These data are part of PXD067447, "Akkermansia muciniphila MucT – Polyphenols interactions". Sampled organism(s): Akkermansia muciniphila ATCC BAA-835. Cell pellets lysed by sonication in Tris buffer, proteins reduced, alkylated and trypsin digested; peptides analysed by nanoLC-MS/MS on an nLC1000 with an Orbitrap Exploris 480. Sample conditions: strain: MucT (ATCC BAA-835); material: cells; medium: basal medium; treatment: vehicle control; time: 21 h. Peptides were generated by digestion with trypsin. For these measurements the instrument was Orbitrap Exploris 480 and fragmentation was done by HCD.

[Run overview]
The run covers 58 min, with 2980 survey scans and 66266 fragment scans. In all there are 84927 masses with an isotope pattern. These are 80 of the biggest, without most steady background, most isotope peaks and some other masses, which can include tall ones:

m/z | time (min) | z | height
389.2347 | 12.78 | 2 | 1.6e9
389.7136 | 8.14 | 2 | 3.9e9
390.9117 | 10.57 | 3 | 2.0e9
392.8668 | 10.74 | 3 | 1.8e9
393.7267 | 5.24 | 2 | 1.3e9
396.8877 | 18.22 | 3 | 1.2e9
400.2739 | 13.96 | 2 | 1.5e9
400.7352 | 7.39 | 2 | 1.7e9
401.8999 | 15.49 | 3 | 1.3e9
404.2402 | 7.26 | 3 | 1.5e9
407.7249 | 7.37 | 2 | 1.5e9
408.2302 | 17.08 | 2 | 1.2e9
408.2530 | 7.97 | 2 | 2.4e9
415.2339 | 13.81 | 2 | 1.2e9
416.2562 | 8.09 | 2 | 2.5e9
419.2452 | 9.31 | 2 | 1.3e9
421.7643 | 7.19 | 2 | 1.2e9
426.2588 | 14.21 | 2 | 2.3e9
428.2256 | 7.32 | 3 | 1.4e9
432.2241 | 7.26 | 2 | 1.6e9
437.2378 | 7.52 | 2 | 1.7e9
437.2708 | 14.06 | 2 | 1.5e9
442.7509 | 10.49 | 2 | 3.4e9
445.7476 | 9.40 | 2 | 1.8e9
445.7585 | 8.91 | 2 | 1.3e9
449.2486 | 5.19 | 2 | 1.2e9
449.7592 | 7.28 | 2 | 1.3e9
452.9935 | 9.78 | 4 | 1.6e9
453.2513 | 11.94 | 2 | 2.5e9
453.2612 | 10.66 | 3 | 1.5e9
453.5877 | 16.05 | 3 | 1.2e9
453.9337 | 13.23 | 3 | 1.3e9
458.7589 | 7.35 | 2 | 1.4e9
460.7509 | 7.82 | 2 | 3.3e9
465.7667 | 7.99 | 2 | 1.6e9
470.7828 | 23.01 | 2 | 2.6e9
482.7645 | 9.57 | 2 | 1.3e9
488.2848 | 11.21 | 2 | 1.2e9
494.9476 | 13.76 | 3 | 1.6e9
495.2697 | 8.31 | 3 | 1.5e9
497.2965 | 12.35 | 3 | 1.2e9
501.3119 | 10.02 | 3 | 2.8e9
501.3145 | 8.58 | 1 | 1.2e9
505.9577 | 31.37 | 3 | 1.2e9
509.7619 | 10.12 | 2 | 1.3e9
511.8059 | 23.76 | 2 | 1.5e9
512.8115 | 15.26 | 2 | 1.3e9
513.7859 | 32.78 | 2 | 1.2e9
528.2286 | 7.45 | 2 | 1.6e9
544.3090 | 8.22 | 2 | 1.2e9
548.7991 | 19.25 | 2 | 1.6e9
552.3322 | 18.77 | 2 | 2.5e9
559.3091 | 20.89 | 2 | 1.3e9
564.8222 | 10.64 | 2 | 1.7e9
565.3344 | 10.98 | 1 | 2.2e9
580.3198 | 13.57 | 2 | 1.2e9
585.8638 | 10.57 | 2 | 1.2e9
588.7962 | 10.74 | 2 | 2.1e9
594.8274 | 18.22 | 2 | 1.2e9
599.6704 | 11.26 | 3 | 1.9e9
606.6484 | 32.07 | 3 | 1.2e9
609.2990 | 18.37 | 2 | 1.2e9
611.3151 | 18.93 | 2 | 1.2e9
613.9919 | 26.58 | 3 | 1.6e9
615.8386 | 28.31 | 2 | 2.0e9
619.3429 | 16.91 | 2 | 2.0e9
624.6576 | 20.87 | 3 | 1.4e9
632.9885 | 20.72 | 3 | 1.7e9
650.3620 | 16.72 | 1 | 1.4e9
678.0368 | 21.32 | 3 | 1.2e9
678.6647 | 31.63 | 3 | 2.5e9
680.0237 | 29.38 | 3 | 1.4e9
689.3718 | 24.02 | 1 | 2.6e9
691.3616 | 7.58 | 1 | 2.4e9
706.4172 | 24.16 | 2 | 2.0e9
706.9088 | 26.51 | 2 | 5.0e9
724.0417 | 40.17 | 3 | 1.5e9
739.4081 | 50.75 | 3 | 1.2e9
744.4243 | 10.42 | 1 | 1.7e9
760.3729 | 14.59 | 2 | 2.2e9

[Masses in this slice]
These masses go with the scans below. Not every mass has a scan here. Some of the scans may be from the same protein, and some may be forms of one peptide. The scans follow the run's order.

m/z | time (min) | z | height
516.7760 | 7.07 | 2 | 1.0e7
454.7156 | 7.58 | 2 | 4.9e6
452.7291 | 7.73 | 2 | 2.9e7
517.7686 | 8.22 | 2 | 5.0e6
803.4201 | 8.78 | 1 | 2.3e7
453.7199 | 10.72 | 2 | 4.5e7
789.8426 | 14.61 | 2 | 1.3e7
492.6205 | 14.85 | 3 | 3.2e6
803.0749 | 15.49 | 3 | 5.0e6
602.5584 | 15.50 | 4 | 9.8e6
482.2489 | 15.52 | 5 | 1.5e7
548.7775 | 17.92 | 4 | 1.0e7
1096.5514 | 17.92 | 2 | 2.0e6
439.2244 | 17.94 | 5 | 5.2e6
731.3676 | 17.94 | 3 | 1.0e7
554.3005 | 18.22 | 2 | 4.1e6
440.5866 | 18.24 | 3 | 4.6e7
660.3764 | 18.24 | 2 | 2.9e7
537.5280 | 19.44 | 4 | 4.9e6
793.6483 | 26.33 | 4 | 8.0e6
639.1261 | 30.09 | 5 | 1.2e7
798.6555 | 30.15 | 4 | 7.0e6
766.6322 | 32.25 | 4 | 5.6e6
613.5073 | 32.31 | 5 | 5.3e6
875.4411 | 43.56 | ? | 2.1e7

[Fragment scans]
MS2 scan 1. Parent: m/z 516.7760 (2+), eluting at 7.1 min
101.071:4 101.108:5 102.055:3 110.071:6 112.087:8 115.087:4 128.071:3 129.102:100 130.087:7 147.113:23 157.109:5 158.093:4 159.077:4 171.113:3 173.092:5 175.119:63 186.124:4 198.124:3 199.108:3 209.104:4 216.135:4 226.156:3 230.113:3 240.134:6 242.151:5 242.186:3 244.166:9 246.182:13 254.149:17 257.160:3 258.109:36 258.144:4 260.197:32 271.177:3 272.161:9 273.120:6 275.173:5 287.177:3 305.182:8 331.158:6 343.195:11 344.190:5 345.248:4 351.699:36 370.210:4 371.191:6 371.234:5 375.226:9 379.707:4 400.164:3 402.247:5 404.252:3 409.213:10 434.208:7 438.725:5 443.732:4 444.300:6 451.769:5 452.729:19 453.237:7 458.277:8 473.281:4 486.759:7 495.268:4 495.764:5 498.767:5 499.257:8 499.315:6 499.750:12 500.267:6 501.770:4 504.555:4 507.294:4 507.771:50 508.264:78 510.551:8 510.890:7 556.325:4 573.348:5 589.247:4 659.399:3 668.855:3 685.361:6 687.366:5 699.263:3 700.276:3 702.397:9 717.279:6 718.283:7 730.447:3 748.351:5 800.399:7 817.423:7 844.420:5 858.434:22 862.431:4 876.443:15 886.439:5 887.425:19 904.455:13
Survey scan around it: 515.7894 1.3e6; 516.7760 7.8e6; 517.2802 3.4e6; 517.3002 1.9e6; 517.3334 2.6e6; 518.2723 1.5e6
Peaks accounted for: 175.119 -> y1, 444.300 -> y3, 573.348 -> y4, 287.177 -> y4^2+, 702.397 -> y5, 351.699 -> y5^2+, 817.423 -> y6, 409.213 -> y6^2+, 904.455 -> y7, 452.729 -> y7^2+, 216.135 -> b2, 331.158 -> b3, 589.247 -> b5, 858.434 -> b7, 157.109 -> y1-H2O, 158.093 -> y1-NH3, 556.325 -> y4-NH3, 685.361 -> y5-NH3, 800.399 -> y6-NH3, 886.439 -> y7-H2O, 887.425 -> y7-NH3, 198.124 -> b2-H2O, 199.108 -> b2-NH3, 101.108 -> a1, 507.771 -> precursor-H2O^2+, 508.264 -> precursor-NH3^2+, 102.055 -> imm(E), 112.087 -> imm(R-NH3)
Likeliest peptide: KSDEELRR (confident, 99%)
Source protein: Multifunctional fusion protein (msrB, B2UQK3)

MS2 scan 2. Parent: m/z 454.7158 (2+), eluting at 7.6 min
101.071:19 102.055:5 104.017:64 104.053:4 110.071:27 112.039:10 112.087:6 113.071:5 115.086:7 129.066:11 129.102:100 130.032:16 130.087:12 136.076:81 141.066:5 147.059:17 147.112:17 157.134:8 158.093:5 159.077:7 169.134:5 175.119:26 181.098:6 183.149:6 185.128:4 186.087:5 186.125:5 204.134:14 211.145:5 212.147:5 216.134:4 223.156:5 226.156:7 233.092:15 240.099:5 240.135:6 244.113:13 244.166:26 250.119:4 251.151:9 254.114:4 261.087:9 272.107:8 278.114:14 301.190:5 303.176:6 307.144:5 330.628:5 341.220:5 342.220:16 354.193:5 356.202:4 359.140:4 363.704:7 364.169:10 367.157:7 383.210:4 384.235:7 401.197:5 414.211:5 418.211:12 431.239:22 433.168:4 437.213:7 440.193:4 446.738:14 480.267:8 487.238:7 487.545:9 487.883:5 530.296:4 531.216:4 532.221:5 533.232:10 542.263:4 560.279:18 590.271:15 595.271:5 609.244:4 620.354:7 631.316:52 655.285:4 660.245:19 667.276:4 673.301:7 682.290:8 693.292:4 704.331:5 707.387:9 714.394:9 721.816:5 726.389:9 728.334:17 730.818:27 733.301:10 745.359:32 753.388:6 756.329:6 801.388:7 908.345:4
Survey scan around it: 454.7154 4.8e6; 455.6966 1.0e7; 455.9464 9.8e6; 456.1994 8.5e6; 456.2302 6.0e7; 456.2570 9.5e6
Peaks accounted for: 175.119 -> y1, 303.176 -> y2, 431.239 -> y3, 560.279 -> y4, 631.316 -> y5, 745.359 -> y6, 278.114 -> b2, 158.093 -> y1-NH3, 414.211 -> y3-NH3, 542.263 -> y4-H2O, 728.334 -> y6-NH3, 261.087 -> b2-NH3, 250.119 -> a2, 101.071 -> imm(Q), 102.055 -> imm(E), 112.087 -> imm(R-NH3), 136.076 -> imm(Y)
Likeliest peptide: YNAEQQR (confident, 99%)
Source protein: Aldo/keto reductase (Amuc_1160, B2URA0)

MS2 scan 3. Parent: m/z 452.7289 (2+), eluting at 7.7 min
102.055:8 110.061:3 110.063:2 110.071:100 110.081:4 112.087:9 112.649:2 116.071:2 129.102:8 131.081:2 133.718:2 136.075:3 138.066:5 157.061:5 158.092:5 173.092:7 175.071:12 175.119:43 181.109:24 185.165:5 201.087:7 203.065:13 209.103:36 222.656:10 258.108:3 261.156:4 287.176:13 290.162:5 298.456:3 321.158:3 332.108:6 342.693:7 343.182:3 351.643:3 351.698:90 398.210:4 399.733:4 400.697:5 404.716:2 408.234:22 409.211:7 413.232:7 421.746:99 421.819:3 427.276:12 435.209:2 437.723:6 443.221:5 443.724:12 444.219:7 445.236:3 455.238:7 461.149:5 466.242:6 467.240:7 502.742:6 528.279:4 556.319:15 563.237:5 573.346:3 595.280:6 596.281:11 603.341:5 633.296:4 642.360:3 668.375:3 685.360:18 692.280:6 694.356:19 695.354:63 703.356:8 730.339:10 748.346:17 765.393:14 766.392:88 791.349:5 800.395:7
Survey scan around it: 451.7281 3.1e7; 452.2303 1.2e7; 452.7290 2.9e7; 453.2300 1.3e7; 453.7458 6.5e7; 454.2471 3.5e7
Relative to scan 1, this peptide measures about 128.09 Da lighter. Shared peaks include that scan's y1, y4, y4^2+, y5^2+ and y6^2+. Shifted by that mass: scan 1's b3 to 203.065 (b2 here), b5 to 461.149 (b4 here), b7 to 730.339 (b6 here).
Peaks accounted for: 175.119 -> y1, 573.346 -> y4, 287.176 -> y4^2+, 351.698 -> y5^2+, 409.211 -> y6^2+, 203.065 -> b2, 332.108 -> b3, 461.149 -> b4, 730.339 -> b6, 158.092 -> y1-NH3, 427.276 -> y3-NH3, 556.319 -> y4-NH3, 685.360 -> y5-NH3, 342.693 -> y5-H2O^2+, 343.182 -> y5-NH3^2+, 800.395 -> y6-NH3, 400.697 -> y6-NH3^2+, 175.071 -> a2, 443.724 -> precursor-H2O^2+, 528.279 -> int. EELR, 102.055 -> imm(E), 112.087 -> imm(R-NH3)
Likeliest peptide: SDEELRR (fairly confident, 95%)
Source protein: Multifunctional fusion protein (msrB, B2UQK3)
Apparently also in the isolation window: HAVEQYR (2+), giving 209.103 -> b2, 466.242 -> y3, 595.280 -> y4, 694.356 -> y5, 765.393 -> y6

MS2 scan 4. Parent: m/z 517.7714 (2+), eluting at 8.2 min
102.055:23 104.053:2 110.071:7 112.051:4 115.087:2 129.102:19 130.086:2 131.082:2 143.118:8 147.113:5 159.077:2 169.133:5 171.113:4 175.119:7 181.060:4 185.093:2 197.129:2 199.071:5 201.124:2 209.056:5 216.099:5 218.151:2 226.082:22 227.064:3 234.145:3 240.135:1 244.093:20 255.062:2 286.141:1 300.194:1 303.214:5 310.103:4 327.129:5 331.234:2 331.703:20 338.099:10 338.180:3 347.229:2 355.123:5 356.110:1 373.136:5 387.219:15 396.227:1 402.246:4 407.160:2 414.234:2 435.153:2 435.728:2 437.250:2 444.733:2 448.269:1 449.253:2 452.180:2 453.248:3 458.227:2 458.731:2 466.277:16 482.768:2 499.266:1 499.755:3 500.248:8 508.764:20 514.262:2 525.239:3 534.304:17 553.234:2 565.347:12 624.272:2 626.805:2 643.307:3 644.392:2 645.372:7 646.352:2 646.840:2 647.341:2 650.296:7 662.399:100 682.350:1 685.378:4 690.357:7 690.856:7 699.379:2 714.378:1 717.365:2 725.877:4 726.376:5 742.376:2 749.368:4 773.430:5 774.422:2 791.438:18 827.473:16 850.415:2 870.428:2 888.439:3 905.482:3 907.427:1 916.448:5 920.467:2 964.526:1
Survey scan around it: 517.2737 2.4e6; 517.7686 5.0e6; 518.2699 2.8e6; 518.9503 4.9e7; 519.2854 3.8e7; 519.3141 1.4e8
Peaks accounted for: 147.113 -> y1, 303.214 -> y2, 466.277 -> y3, 565.347 -> y4, 662.399 -> y5, 331.703 -> y5^2+, 791.438 -> y6, 396.227 -> y6^2+, 905.482 -> y7, 453.248 -> y7^2+, 244.093 -> b2, 373.136 -> b3, 129.102 -> y1-H2O, 130.086 -> y1-NH3, 448.269 -> y3-H2O, 449.253 -> y3-NH3, 645.372 -> y5-NH3, 773.430 -> y6-H2O, 774.422 -> y6-NH3, 387.219 -> y6-H2O^2+, 444.733 -> y7-NH3^2+, 226.082 -> b2-H2O, 227.064 -> b2-NH3, 355.123 -> b3-H2O, 356.110 -> b3-NH3, 452.180 -> b4-H2O, 102.055 -> a1, 216.099 -> a2, 508.764 -> precursor-H2O^2+, 169.133 -> int. PV-CO, 197.129 -> int. PV
Likeliest peptide: ENEPVYRK (fairly confident, 90%)
Source protein: Multifunctional fusion protein (msrB, B2UQK3)

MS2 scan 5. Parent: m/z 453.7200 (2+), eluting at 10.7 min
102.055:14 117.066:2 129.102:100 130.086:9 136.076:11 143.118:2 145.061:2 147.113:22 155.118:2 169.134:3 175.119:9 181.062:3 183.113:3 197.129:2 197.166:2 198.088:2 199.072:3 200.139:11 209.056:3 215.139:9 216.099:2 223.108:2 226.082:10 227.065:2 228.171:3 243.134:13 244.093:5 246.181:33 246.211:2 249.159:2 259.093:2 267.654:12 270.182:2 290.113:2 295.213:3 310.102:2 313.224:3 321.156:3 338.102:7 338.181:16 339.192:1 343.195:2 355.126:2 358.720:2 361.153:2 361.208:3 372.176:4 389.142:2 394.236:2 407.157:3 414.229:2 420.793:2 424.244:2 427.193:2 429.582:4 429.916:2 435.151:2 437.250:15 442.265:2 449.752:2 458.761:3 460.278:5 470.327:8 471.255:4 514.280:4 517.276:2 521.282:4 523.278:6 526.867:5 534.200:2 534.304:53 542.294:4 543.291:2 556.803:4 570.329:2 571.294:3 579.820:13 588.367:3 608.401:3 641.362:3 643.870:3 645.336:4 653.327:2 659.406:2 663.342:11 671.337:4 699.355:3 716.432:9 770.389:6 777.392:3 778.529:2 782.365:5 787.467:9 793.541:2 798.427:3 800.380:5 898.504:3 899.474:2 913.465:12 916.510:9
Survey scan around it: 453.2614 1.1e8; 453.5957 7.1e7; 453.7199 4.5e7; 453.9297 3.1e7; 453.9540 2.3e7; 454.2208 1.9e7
Against scan 4, the neutral mass is about 128.10 Da lighter. Recurring here: scan 4's b2. Moved by the same mass, divided by the ion's charge: scan 4's y3 to 338.181 (y2 here), y4 to 437.250 (y3 here), y5 to 534.304 (y4 here), y5^2+ to 267.654 (y4^2+ here), y6 to 663.342 (y5 here).
Peaks accounted for: 175.119 -> y1, 338.181 -> y2, 437.250 -> y3, 534.304 -> y4, 267.654 -> y4^2+, 663.342 -> y5, 777.392 -> y6, 244.093 -> b2, 321.156 -> y2-NH3, 517.276 -> y4-NH3, 645.336 -> y5-H2O, 226.082 -> b2-H2O, 227.065 -> b2-NH3, 355.126 -> b3-H2O, 102.055 -> a1, 216.099 -> a2, 136.076 -> imm(Y)
Likeliest peptide: ENEPVYR (confident, 99%)
Source protein: Multifunctional fusion protein (msrB, B2UQK3)
Apparently also in the isolation window: AKLEEAGAKVDVK (3+), giving 147.113 -> y1, 200.139 -> b2, 246.181 -> y2, 313.224 -> b3, 361.208 -> y3, 442.265 -> b4, 460.278 -> y4, 588.367 -> y5, 659.406 -> y6, 716.432 -> y7, 787.467 -> y8, 898.504 -> b9, 916.510 -> y9

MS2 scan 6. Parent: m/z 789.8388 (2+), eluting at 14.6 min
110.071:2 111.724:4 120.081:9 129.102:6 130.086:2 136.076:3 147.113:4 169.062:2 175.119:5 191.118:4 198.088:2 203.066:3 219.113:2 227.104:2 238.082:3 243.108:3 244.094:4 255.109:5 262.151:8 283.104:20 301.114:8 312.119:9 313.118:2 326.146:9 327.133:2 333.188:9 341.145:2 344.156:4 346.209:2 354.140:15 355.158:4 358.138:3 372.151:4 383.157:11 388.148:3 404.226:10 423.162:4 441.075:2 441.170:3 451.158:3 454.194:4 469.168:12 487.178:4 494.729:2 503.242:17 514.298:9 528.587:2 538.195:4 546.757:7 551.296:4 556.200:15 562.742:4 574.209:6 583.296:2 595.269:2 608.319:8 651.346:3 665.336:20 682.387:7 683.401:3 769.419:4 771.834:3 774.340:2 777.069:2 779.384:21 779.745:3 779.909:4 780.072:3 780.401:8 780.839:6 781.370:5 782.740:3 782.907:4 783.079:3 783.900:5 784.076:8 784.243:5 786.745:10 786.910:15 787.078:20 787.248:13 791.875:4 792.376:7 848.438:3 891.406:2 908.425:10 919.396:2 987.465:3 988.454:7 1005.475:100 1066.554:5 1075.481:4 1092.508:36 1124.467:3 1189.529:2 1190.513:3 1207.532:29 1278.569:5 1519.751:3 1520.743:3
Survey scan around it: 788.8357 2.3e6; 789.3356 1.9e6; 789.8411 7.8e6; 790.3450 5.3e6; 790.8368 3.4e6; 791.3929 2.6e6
Peaks accounted for: 175.119 -> y1, 262.151 -> y2, 333.188 -> y3, 404.226 -> y4, 551.296 -> y5, 608.319 -> y6, 665.336 -> y7, 779.384 -> y8, 908.425 -> y9, 1005.475 -> y10, 503.242 -> y10^2+, 1092.508 -> y11, 546.757 -> y11^2+, 1207.532 -> y12, 1278.569 -> y13, 244.094 -> b3, 301.114 -> b4, 372.151 -> b5, 487.178 -> b6, 574.209 -> b7, 987.465 -> y10-H2O, 988.454 -> y10-NH3, 494.729 -> y10-NH3^2+, 1075.481 -> y11-NH3, 1189.529 -> y12-H2O, 1190.513 -> y12-NH3, 595.269 -> y12-H2O^2+, 169.062 -> b2-H2O, 283.104 -> b4-H2O, 354.140 -> b5-H2O, 469.168 -> b6-H2O, 556.200 -> b7-H2O, 344.156 -> a5, 780.839 -> precursor-H2O^2+, 191.118 -> int. FA-CO, 203.066 -> int. DS, 219.113 -> int. FA, 227.104 -> int. PE, 243.108 -> int. GGGA, 341.145 -> int. PEN, 358.138 -> int. ENGG, 120.081 -> imm(F)
Likeliest peptide: EGGGADSPENGGFAASR (fairly confident, 90%)
Source protein: Aldo/keto reductase (Amuc_1160, B2URA0)

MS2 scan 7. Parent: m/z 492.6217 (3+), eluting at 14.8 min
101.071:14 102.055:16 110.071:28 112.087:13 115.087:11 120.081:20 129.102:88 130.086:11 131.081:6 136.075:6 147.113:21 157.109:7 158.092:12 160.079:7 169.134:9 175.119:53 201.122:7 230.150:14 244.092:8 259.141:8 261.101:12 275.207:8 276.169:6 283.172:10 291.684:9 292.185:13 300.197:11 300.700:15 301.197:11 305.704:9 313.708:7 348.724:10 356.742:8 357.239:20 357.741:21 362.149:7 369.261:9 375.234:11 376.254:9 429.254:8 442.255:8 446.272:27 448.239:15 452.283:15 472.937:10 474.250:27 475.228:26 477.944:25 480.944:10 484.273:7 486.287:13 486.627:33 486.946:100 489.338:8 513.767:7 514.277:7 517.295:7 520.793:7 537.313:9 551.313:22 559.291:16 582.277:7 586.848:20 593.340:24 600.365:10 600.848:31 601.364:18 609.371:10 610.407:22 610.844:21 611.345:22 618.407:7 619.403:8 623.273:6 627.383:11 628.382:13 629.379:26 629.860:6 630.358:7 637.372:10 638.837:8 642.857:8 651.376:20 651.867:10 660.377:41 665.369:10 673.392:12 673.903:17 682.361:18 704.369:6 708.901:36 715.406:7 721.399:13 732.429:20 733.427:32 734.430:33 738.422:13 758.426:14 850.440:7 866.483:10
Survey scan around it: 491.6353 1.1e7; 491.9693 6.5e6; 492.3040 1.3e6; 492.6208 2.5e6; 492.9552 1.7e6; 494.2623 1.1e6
Peaks accounted for: 175.119 -> y1, 276.169 -> y2, 375.234 -> y3, 446.272 -> y4, 593.340 -> y5, 721.399 -> y6, 850.440 -> y7, 610.844 -> y10^2+, 660.377 -> y11^2+, 369.261 -> b3, 313.708 -> b5^2+, 442.255 -> b7^2+, 551.313 -> b9^2+, 600.848 -> b10^2+, 651.376 -> b11^2+, 157.109 -> y1-H2O, 158.092 -> y1-NH3, 259.141 -> y2-NH3, 704.369 -> y6-NH3, 651.867 -> y11-NH3^2+, 120.081 -> b2-NH3^2+, 738.422 -> b6-NH3, 866.483 -> b7-NH3, 642.857 -> b11-NH3^2+, 486.946 -> precursor-NH3^3+, 101.071 -> imm(Q), 102.055 -> imm(E), 112.087 -> imm(R-NH3), 611.345 -> y10^2+ M+1
Likeliest peptide: RVLTREQFAVTR (confident, 99%)
Source protein: Multifunctional fusion protein (msrB, B2UQK3)
Apparently also in the isolation window: KKEQLIDQLTKK (3+), giving 147.113 -> y1, 275.207 -> y2, 376.254 -> y3, 489.338 -> y4, 627.383 -> b5, 732.429 -> y6

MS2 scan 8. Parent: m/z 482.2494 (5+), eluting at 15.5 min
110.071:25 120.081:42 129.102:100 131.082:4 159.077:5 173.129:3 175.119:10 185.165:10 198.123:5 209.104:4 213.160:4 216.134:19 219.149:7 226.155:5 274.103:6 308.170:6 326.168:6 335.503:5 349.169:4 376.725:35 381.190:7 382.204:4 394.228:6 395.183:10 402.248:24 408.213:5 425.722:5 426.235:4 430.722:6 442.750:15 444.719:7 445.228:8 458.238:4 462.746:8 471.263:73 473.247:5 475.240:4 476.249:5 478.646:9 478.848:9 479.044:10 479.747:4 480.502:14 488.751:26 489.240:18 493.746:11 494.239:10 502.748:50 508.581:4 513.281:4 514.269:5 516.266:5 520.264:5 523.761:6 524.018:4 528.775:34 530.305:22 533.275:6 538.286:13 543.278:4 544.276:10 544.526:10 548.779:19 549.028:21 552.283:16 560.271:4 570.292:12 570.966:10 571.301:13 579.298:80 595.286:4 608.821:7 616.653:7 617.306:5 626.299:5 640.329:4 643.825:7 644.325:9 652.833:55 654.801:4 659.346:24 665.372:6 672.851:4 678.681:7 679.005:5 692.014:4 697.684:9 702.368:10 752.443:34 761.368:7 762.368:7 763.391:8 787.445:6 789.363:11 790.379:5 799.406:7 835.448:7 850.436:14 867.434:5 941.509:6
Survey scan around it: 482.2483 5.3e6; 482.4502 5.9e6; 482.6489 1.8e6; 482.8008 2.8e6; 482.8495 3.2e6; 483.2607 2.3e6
Peaks accounted for: 175.119 -> y1, 402.248 -> y4, 530.305 -> y5, 659.346 -> y6, 787.445 -> y7, 394.228 -> y7^2+, 442.750 -> y8^2+, 941.509 -> y9, 471.263 -> y9^2+, 528.775 -> y10^2+, 579.298 -> y11^2+, 652.833 -> y12^2+, 702.368 -> y13^2+, 514.269 -> y14^3+, 799.406 -> y15^2+, 533.275 -> y15^3+, 570.966 -> y16^3+, 616.653 -> y17^3+, 640.329 -> y18^3+, 678.681 -> y19^3+, 697.684 -> y20^3+, 216.134 -> b2, 560.271 -> b6, 349.169 -> b7^2+, 867.434 -> b9, 502.748 -> b10^2+, 335.503 -> b10^3+, 552.283 -> b11^2+, 762.368 -> b15^2+, 508.581 -> b15^3+, 513.281 -> y5-NH3, 462.746 -> y9-NH3^2+, 520.264 -> y10-NH3^2+, 570.292 -> y11-H2O^2+, 643.825 -> y12-H2O^2+, 644.325 -> y12-NH3^2+, 198.123 -> b2-H2O, 493.746 -> b10-H2O^2+, 494.239 -> b10-NH3^2+, 543.278 -> b11-H2O^2+, 617.306 -> b12-NH3^2+, 478.646 -> precursor-H2O^5+, 478.848 -> precursor-NH3^5+, 131.082 -> int. TG-CO, 159.077 -> int. TG, 209.104 -> int. AH, 226.155 -> int. PK, 274.103 -> int. TGD, 308.170 -> int. HLG, 445.228 -> int. HLGH, 110.071 -> imm(H), 120.081 -> imm(F), 571.301 -> y16^3+ M+1
Likeliest peptide: SKTGDAHLGHVFTDGPKEQGGLR (confident, 99%)
Source protein: Multifunctional fusion protein (msrB, B2UQK3)

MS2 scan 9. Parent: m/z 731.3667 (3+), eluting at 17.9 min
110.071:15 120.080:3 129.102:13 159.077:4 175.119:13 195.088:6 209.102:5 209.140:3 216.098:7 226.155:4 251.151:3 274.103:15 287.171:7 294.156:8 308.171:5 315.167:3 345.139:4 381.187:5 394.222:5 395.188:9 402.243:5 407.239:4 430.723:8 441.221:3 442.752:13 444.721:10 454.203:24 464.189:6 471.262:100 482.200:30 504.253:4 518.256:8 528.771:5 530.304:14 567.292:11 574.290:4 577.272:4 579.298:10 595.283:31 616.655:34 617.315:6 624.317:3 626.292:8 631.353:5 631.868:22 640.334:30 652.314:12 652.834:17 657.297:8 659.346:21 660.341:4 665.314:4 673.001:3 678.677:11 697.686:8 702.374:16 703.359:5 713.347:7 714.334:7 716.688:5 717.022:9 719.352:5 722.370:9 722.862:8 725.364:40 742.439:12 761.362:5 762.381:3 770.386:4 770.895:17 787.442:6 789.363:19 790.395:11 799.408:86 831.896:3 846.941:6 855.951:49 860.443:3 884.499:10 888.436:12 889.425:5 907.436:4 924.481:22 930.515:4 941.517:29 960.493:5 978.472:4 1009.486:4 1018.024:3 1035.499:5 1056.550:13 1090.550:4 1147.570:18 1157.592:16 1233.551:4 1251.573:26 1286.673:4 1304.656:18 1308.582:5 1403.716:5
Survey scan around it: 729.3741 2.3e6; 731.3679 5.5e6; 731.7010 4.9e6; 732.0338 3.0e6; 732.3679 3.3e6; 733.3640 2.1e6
Relative to scan 8, this peptide measures about 215.13 Da lighter. Shared peaks include that scan's y10^2+, y11^2+, y12^2+, y13^2+, y15^2+, y18^3+, y19^3+ and y20^3+. Moved by the same mass, divided by the ion's charge: scan 8's b6 to 345.139 (b4 here), b9 to 652.314 (b7 here), b10^2+ to 395.188 (b8^2+ here), b11^2+ to 444.721 (b9^2+ here).
Peaks accounted for: 175.119 -> y1, 402.243 -> y4, 530.304 -> y5, 659.346 -> y6, 787.442 -> y7, 394.222 -> y7^2+, 884.499 -> y8, 442.752 -> y8^2+, 941.517 -> y9, 471.262 -> y9^2+, 1056.550 -> y10, 528.771 -> y10^2+, 1157.592 -> y11, 579.298 -> y11^2+, 1304.656 -> y12, 652.834 -> y12^2+, 1403.716 -> y13, 702.374 -> y13^2+, 770.895 -> y14^2+, 799.408 -> y15^2+, 855.951 -> y16^2+, 924.481 -> y17^2+, 640.334 -> y18^3+, 678.677 -> y19^3+, 697.686 -> y20^3+, 159.077 -> b2, 274.103 -> b3, 345.139 -> b4, 482.200 -> b5, 595.283 -> b6, 652.314 -> b7, 789.363 -> b8, 395.188 -> b8^2+, 888.436 -> b9, 444.721 -> b9^2+, 1035.499 -> b10, 518.256 -> b10^2+, 1251.573 -> b12, 626.292 -> b12^2+, 1308.582 -> b13, 831.896 -> b16^2+, 1009.486 -> b20^2+, 762.381 -> y14-NH3^2+, 790.395 -> y15-H2O^2+, 846.941 -> y16-H2O^2+, 464.189 -> b5-H2O, 577.272 -> b6-H2O, 1233.551 -> b12-H2O, 454.203 -> a5, 567.292 -> a6, 860.443 -> a9, 725.364 -> precursor-H2O^3+, 195.088 -> int. GH, 209.102 -> int. AH, 226.155 -> int. PK, 251.151 -> int. HL, 294.156 -> int. GHV, 308.171 -> int. HLG, 407.239 -> int. LGHV, 441.221 -> int. GHVF, 110.071 -> imm(H), 120.080 -> imm(F)
Likeliest peptide: TGDAHLGHVFTDGPKEQGGLR (confident, 99%)
Source protein: Multifunctional fusion protein (msrB, B2UQK3)
Apparently also in the isolation window: TGGVGGCSTPGRVWK (2+), giving 216.098 -> b3, 315.167 -> b4, 742.439 -> y6, 930.515 -> y8, 1090.550 -> y10, 1147.570 -> y11

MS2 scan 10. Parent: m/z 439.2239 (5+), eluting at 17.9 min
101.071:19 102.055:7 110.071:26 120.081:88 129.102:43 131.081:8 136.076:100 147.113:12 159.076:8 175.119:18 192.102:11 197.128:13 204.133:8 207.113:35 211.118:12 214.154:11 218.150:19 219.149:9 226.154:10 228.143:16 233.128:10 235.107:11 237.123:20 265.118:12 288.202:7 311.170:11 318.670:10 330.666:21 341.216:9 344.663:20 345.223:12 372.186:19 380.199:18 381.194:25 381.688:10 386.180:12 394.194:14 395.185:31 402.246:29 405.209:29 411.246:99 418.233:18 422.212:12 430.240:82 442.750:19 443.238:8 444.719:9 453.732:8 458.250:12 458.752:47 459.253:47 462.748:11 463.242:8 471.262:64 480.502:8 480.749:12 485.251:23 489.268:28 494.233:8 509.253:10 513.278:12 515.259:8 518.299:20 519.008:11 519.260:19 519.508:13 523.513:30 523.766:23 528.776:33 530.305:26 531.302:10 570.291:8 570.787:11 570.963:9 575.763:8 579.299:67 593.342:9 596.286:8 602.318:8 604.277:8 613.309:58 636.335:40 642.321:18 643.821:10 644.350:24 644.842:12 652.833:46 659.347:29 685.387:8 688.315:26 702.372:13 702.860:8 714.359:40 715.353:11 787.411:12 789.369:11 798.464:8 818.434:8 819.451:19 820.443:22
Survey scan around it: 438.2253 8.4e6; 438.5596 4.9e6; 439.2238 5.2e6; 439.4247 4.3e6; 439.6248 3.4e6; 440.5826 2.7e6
Same neutral mass as scan 9, in a different charge state and at about the same time. Recurring here: that scan's y5, y6, y8^2+, y9^2+, y10^2+, y11^2+, y12^2+ and y13^2+.
Peaks accounted for: 175.119 -> y1, 288.202 -> y2, 345.223 -> y3, 402.246 -> y4, 530.305 -> y5, 659.347 -> y6, 442.750 -> y8^2+, 471.262 -> y9^2+, 528.776 -> y10^2+, 579.299 -> y11^2+, 652.833 -> y12^2+, 702.372 -> y13^2+, 570.963 -> y16^3+, 159.076 -> b2, 789.369 -> b8, 395.185 -> b8^2+, 444.719 -> b9^2+, 513.278 -> y5-NH3, 642.321 -> y6-NH3, 462.748 -> y9-NH3^2+, 570.291 -> y11-H2O^2+, 570.787 -> y11-NH3^2+, 643.821 -> y12-H2O^2+, 386.180 -> b8-H2O^2+, 509.253 -> b10-H2O^2+, 131.081 -> a2, 485.251 -> int. HVFT, 101.071 -> imm(Q), 102.055 -> imm(E), 110.071 -> imm(H), 120.081 -> imm(F)
Likeliest peptide: TGDAHLGHVFTDGPKEQGGLR (confident, 99%)
Source protein: Multifunctional fusion protein (msrB, B2UQK3)

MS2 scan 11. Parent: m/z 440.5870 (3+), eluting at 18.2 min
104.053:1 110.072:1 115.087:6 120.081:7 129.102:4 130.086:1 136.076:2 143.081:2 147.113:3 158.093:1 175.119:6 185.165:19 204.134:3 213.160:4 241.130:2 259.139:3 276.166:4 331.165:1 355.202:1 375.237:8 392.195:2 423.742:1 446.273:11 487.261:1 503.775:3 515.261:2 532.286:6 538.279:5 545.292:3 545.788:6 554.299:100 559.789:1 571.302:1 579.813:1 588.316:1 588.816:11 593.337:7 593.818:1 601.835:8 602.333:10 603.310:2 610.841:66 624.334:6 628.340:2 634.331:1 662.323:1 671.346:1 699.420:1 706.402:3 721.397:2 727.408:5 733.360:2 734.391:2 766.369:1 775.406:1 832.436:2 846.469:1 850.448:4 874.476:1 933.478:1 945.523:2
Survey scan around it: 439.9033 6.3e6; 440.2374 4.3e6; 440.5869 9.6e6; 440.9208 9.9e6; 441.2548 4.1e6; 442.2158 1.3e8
Compared with scan 7, the neutral mass is about 156.10 Da lighter. Shared peaks include that scan's y1, y2, y3, y4, y5, y6, y7 and y10^2+. Moved by the same mass: that scan's b3 to 213.160 (b2 here).
Peaks accounted for: 175.119 -> y1, 276.166 -> y2, 375.237 -> y3, 446.273 -> y4, 593.337 -> y5, 721.397 -> y6, 850.448 -> y7, 503.775 -> y8^2+, 554.299 -> y9^2+, 610.841 -> y10^2+, 213.160 -> b2, 727.408 -> b6, 874.476 -> b7, 945.523 -> b8, 158.093 -> y1-NH3, 259.139 -> y2-NH3, 832.436 -> y7-H2O, 545.292 -> y9-H2O^2+, 545.788 -> y9-NH3^2+, 601.835 -> y10-H2O^2+, 602.333 -> y10-NH3^2+, 355.202 -> b6-H2O^2+, 185.165 -> a2, 699.420 -> a6, 515.261 -> int. TREQ, 120.081 -> imm(F)
Likeliest peptide: VLTREQFAVTR (confident, 99%)
Source protein: Multifunctional fusion protein (msrB, B2UQK3)

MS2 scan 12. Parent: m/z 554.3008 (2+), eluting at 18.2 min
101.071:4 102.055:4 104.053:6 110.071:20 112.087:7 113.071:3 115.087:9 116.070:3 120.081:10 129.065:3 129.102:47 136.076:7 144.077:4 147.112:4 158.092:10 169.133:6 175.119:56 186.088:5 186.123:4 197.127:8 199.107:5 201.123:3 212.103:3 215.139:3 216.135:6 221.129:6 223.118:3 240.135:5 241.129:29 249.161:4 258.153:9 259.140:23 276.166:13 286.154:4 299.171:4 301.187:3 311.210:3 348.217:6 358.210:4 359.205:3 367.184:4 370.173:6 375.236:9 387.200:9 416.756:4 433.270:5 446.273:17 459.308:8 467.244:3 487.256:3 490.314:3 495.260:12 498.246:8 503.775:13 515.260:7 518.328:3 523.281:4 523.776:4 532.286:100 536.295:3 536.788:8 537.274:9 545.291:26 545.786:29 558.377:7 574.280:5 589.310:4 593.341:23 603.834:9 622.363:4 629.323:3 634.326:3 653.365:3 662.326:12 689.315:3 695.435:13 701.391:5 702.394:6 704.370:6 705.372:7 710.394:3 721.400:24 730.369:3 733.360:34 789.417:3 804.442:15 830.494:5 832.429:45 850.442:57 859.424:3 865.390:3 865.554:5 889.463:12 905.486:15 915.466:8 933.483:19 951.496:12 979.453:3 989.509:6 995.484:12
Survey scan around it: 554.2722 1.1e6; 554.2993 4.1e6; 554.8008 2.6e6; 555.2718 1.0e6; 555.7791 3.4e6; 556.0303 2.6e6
Relative to scan 11, this peptide measures about 212.15 Da lighter. The two peak together, so the shorter may have broken off the longer in the ion source. The peaks in common include scan 11's y1, y2, y3, y4, y5, y6, y7 and y8^2+. Shifted by that mass: scan 11's b6 to 515.260 (b4 here), b7 to 662.326 (b5 here), b8 to 733.360 (b6 here).
Peaks accounted for: 175.119 -> y1, 276.166 -> y2, 375.236 -> y3, 446.273 -> y4, 593.341 -> y5, 721.400 -> y6, 850.442 -> y7, 503.775 -> y8^2+, 258.153 -> b2, 387.200 -> b3, 515.260 -> b4, 662.326 -> b5, 733.360 -> b6, 367.184 -> b6^2+, 832.429 -> b7, 933.483 -> b8, 467.244 -> b8^2+, 158.092 -> y1-NH3, 259.140 -> y2-NH3, 358.210 -> y3-NH3, 704.370 -> y6-NH3, 989.509 -> y8-NH3, 495.260 -> y8-NH3^2+, 241.129 -> b2-NH3, 370.173 -> b3-NH3, 915.466 -> b8-H2O, 359.205 -> a3, 705.372 -> a6, 804.442 -> a7, 905.486 -> a8, 545.291 -> precursor-H2O^2+, 545.786 -> precursor-NH3^2+, 201.123 -> int. VT, 101.071 -> imm(Q), 102.055 -> imm(E), 112.087 -> imm(R-NH3), 120.081 -> imm(F)
Likeliest peptide: TREQFAVTR (confident, 99%)
Source protein: Multifunctional fusion protein (msrB, B2UQK3)

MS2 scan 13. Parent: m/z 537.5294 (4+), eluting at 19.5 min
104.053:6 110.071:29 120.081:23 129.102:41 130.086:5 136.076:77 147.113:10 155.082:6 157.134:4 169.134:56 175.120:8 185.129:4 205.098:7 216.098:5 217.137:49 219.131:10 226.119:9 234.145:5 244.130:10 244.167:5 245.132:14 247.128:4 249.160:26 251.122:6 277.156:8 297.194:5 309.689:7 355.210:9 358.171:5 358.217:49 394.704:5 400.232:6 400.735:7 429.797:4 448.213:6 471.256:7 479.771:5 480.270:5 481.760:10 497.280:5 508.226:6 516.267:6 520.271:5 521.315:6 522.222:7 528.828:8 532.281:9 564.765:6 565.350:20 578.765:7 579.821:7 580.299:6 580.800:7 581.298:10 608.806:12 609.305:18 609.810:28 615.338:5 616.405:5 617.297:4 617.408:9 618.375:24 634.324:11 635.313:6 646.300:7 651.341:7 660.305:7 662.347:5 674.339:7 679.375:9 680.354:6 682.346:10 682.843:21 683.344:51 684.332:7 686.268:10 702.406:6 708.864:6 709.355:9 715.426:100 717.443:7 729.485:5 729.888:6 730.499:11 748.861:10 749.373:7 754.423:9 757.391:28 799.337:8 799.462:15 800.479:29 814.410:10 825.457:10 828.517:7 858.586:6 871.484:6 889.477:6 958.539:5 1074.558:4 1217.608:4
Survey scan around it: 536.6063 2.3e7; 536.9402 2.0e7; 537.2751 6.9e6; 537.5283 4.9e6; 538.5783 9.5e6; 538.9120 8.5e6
Peaks accounted for: 175.120 -> y1, 521.315 -> y4, 618.375 -> y5, 309.689 -> y5^2+, 715.426 -> y6, 358.217 -> y6^2+, 828.517 -> y7, 680.354 -> y11^2+, 708.864 -> y12^2+, 757.391 -> y13^2+, 814.410 -> y14^2+, 277.156 -> b2, 520.271 -> b4, 634.324 -> b5, 394.704 -> b7^2+, 660.305 -> b11^2+, 609.305 -> b16^3+, 617.297 -> b5-NH3, 249.160 -> a2, 297.194 -> int. PAK, 358.171 -> int. DKN, 471.256 -> int. LDKN, 686.268 -> int. PGGYC[Propionamide]H, 110.071 -> imm(H), 120.081 -> imm(F), 136.076 -> imm(Y)
Likeliest peptide: YLDKNPGGYC[Propionamide]HIPPAKFR (leaning, 70%)
Source protein: Multifunctional fusion protein (msrB, B2UQK3), if the peptide is right

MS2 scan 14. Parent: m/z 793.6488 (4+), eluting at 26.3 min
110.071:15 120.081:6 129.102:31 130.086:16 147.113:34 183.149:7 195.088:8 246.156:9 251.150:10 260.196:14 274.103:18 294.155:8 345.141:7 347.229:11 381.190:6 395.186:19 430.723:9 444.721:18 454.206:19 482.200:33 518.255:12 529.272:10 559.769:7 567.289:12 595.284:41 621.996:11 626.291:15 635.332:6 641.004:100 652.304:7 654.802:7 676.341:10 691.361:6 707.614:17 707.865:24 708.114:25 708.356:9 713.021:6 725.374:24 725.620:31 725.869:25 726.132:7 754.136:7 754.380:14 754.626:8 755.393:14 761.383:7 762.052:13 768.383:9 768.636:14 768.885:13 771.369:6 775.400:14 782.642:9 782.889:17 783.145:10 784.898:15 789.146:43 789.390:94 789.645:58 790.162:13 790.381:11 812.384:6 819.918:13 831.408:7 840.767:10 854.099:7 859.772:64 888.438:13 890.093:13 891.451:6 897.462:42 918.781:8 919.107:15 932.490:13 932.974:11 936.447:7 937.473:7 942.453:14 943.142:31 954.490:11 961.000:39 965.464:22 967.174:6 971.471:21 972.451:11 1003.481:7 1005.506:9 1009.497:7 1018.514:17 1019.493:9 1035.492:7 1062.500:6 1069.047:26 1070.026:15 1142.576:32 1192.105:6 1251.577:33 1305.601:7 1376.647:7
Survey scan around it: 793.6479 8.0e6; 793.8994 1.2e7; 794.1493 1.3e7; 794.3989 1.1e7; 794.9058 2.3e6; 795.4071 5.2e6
Compared with scan 10, the neutral mass is about 979.48 Da heavier. The peaks in common include scan 10's b8^2+ and b9^2+. Shifted by that mass, divided by the ion's charge: scan 10's y8^2+ to 932.490 (y17^2+ here), y9^2+ to 961.000 (y18^2+ here), y10^2+ to 1018.514 (y19^2+ here), y11^2+ to 1069.047 (y20^2+ here), y12^2+ to 1142.576 (y21^2+ here).
Peaks accounted for: 147.113 -> y1, 260.196 -> y2, 347.229 -> y3, 691.361 -> y13^2+, 755.393 -> y14^2+, 819.918 -> y15^2+, 932.490 -> y17^2+, 621.996 -> y17^3+, 961.000 -> y18^2+, 641.004 -> y18^3+, 1018.514 -> y19^2+, 1069.047 -> y20^2+, 713.021 -> y20^3+, 1142.576 -> y21^2+, 762.052 -> y21^3+, 1192.105 -> y22^2+, 840.767 -> y23^3+, 859.772 -> y24^3+, 897.462 -> y25^3+, 943.142 -> y26^3+, 725.374 -> y27^4+, 768.383 -> y29^4+, 274.103 -> b3, 345.141 -> b4, 482.200 -> b5, 595.284 -> b6, 652.304 -> b7, 395.186 -> b8^2+, 888.438 -> b9, 444.721 -> b9^2+, 1035.492 -> b10, 518.255 -> b10^2+, 1251.577 -> b12, 626.291 -> b12^2+, 654.802 -> b13^2+, 1009.497 -> b20^2+, 918.781 -> b26^3+, 942.453 -> b27^3+, 971.471 -> b28^3+, 129.102 -> y1-H2O, 130.086 -> y1-NH3, 559.769 -> b11-H2O^2+, 454.206 -> a5, 567.289 -> a6, 789.146 -> precursor-H2O^4+, 789.390 -> precursor-NH3^4+, 195.088 -> int. GH, 251.150 -> int. HL, 294.155 -> int. GHV, 110.071 -> imm(H), 120.081 -> imm(F), 725.620 -> y27^4+ M+1, 725.869 -> y27^4+ M+2, 768.636 -> y29^4+ M+1, 768.885 -> y29^4+ M+2, 789.645 -> precursor-NH3^4+ M+1
Likeliest peptide: TGDAHLGHVFTDGPKEQGGLRYCINSASLK (confident, 99%)
Source protein: Multifunctional fusion protein (msrB, B2UQK3)

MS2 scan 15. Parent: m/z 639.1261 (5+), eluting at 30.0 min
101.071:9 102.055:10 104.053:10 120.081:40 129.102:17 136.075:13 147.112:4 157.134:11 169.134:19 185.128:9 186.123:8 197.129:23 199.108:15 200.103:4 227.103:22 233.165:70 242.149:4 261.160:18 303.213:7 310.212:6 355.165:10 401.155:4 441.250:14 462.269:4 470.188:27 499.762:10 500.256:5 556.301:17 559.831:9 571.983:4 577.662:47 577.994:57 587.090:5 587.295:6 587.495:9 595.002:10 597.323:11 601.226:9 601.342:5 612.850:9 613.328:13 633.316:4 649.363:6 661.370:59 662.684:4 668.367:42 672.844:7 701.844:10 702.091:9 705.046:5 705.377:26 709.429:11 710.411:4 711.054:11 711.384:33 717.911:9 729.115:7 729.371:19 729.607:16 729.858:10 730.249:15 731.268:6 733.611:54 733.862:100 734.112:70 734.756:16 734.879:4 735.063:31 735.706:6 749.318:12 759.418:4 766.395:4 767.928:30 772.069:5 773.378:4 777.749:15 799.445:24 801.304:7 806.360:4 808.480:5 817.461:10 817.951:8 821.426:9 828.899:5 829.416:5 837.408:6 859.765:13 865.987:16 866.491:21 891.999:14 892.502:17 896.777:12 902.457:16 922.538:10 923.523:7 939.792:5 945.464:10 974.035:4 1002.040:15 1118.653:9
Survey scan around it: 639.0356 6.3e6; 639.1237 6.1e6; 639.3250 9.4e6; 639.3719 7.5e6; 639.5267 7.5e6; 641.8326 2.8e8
Peaks accounted for: 147.112 -> y1, 303.213 -> y2, 499.762 -> y8^2+, 556.301 -> y9^2+, 612.850 -> y10^2+, 661.370 -> y11^2+, 441.250 -> y11^3+, 717.911 -> y12^2+, 799.445 -> y13^2+, 891.999 -> y15^2+, 595.002 -> y15^3+, 649.363 -> y16^3+, 1002.040 -> y17^2+, 668.367 -> y17^3+, 711.054 -> y18^3+, 777.749 -> y20^3+, 821.426 -> y21^3+, 859.765 -> y22^3+, 902.457 -> y23^3+, 945.464 -> y24^3+, 587.090 -> y25^5+, 261.160 -> b2, 129.102 -> y1-H2O, 233.165 -> a2, 462.269 -> int. GKYL, 470.188 -> int. PEQD, 601.226 -> int. PEQDM, 101.071 -> imm(Q), 102.055 -> imm(E), 104.053 -> imm(M), 120.081 -> imm(F), 136.075 -> imm(Y), 587.295 -> y25^5+ M+1, 587.495 -> y25^5+ M+2, 892.502 -> y15^2+ M+1
Likeliest peptide: FIPEQDMEAQGYGKYLPLLHREGTDRK (confident, 99%)
Source protein: Multifunctional fusion protein (msrB, B2UQK3)

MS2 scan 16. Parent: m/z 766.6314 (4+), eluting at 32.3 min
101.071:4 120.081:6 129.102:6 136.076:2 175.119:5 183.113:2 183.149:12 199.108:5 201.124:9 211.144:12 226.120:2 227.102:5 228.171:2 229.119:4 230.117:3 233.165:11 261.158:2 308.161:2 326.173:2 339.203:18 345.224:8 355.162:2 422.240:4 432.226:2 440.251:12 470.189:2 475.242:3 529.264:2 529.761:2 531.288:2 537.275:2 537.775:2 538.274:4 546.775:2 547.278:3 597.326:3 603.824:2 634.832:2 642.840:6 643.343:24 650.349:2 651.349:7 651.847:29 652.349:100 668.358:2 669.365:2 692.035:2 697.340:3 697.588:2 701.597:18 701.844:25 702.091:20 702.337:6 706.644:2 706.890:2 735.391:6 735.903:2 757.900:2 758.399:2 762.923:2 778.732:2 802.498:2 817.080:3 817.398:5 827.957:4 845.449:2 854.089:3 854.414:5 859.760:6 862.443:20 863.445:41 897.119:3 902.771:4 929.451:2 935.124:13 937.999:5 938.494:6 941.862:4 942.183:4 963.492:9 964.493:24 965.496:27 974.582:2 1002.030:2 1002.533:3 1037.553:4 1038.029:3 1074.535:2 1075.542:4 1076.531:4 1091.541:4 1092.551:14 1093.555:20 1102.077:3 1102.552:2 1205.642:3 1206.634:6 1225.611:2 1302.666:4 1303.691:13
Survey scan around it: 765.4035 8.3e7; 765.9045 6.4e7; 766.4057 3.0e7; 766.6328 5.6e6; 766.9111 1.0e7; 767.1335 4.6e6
Against scan 15, the neutral mass is about 128.10 Da lighter. Shared peaks include scan 15's b2. Moved by the same mass, divided by the ion's charge: that scan's y2 to 175.119 (y1 here), y11^2+ to 597.326 (y10^2+ here), y13^2+ to 735.391 (y12^2+ here), y15^2+ to 827.957 (y14^2+ here), y17^2+ to 937.999 (y16^2+ here).
Peaks accounted for: 175.119 -> y1, 597.326 -> y10^2+, 735.391 -> y12^2+, 827.957 -> y14^2+, 937.999 -> y16^2+, 1002.030 -> y17^2+, 668.358 -> y17^3+, 1037.553 -> y18^2+, 692.035 -> y18^3+, 1102.077 -> y19^2+, 778.732 -> y20^3+, 817.080 -> y21^3+, 859.760 -> y22^3+, 902.771 -> y23^3+, 935.124 -> y24^3+, 701.597 -> y24^4+, 261.158 -> b2, 965.496 -> y8-H2O, 1093.555 -> y19-NH3^2+, 233.165 -> a2, 101.071 -> imm(Q), 120.081 -> imm(F), 136.076 -> imm(Y), 701.844 -> y24^4+ M+1, 702.091 -> y24^4+ M+2, 702.337 -> y24^4+ M+3, 938.494 -> y16^2+ M+1, 1002.533 -> y17^2+ M+1
Likeliest peptide: FIPEQDMEAQGYGKYLPLLHREGTDR (confident, 99%)
Source protein: Multifunctional fusion protein (msrB, B2UQK3)
Apparently also in the isolation window: EVPLQTPSFADGLR (2+), giving 229.119 -> b2, 326.173 -> b3, 345.224 -> y3, 531.288 -> y5, 862.443 -> y8, 963.492 -> y9

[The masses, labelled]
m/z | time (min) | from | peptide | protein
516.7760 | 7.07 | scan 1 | KSDEELRR | msrB
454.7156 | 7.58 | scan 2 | YNAEQQR | Aldo/keto reductase (B2URA0)
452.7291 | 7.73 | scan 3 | SDEELRR | msrB
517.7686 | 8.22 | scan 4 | ENEPVYRK | msrB
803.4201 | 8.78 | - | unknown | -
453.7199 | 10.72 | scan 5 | ENEPVYR | msrB
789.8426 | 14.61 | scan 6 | EGGGADSPENGGFAASR | Aldo/keto reductase (B2URA0)
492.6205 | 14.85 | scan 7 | RVLTREQFAVTR | msrB
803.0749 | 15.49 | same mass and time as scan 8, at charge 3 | SKTGDAHLGHVFTDGPKEQGGLR | msrB
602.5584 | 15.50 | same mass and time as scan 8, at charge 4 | SKTGDAHLGHVFTDGPKEQGGLR | msrB
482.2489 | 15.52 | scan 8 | SKTGDAHLGHVFTDGPKEQGGLR | msrB
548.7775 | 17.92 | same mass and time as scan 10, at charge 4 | TGDAHLGHVFTDGPKEQGGLR | msrB
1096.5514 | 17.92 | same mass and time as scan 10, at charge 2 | TGDAHLGHVFTDGPKEQGGLR | msrB
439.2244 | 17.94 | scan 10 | TGDAHLGHVFTDGPKEQGGLR | msrB
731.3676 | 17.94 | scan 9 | TGDAHLGHVFTDGPKEQGGLR | msrB
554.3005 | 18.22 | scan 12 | TREQFAVTR | msrB
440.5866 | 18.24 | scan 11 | VLTREQFAVTR | msrB
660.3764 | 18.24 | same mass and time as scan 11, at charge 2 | VLTREQFAVTR | msrB
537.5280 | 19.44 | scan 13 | YLDKNPGGYC[Propionamide]HIPPAKFR (uncertain) | msrB, if the peptide is right
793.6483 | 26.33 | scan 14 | TGDAHLGHVFTDGPKEQGGLRYCINSASLK | msrB
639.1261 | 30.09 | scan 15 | FIPEQDMEAQGYGKYLPLLHREGTDRK | msrB
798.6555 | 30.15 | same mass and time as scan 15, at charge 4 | FIPEQDMEAQGYGKYLPLLHREGTDRK | msrB
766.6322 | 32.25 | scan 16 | FIPEQDMEAQGYGKYLPLLHREGTDR | msrB
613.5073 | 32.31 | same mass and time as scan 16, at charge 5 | FIPEQDMEAQGYGKYLPLLHREGTDR | msrB
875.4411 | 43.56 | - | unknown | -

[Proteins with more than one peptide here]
- Scans 1, 3, 4, 5, 7, 8, 9, 10, 11, 12, 14, 15 and 16: 12 peptides of Multifunctional fusion protein (msrB, B2UQK3). These scans cover residues 215-241 and 313-371 of its 375 residues. Scan 13 may belong here too.
- Scans 2 and 6: 2 peptides of Aldo/keto reductase (Amuc_1160, B2URA0). These scans cover residues 35-51 and 372-378 of its 382 residues.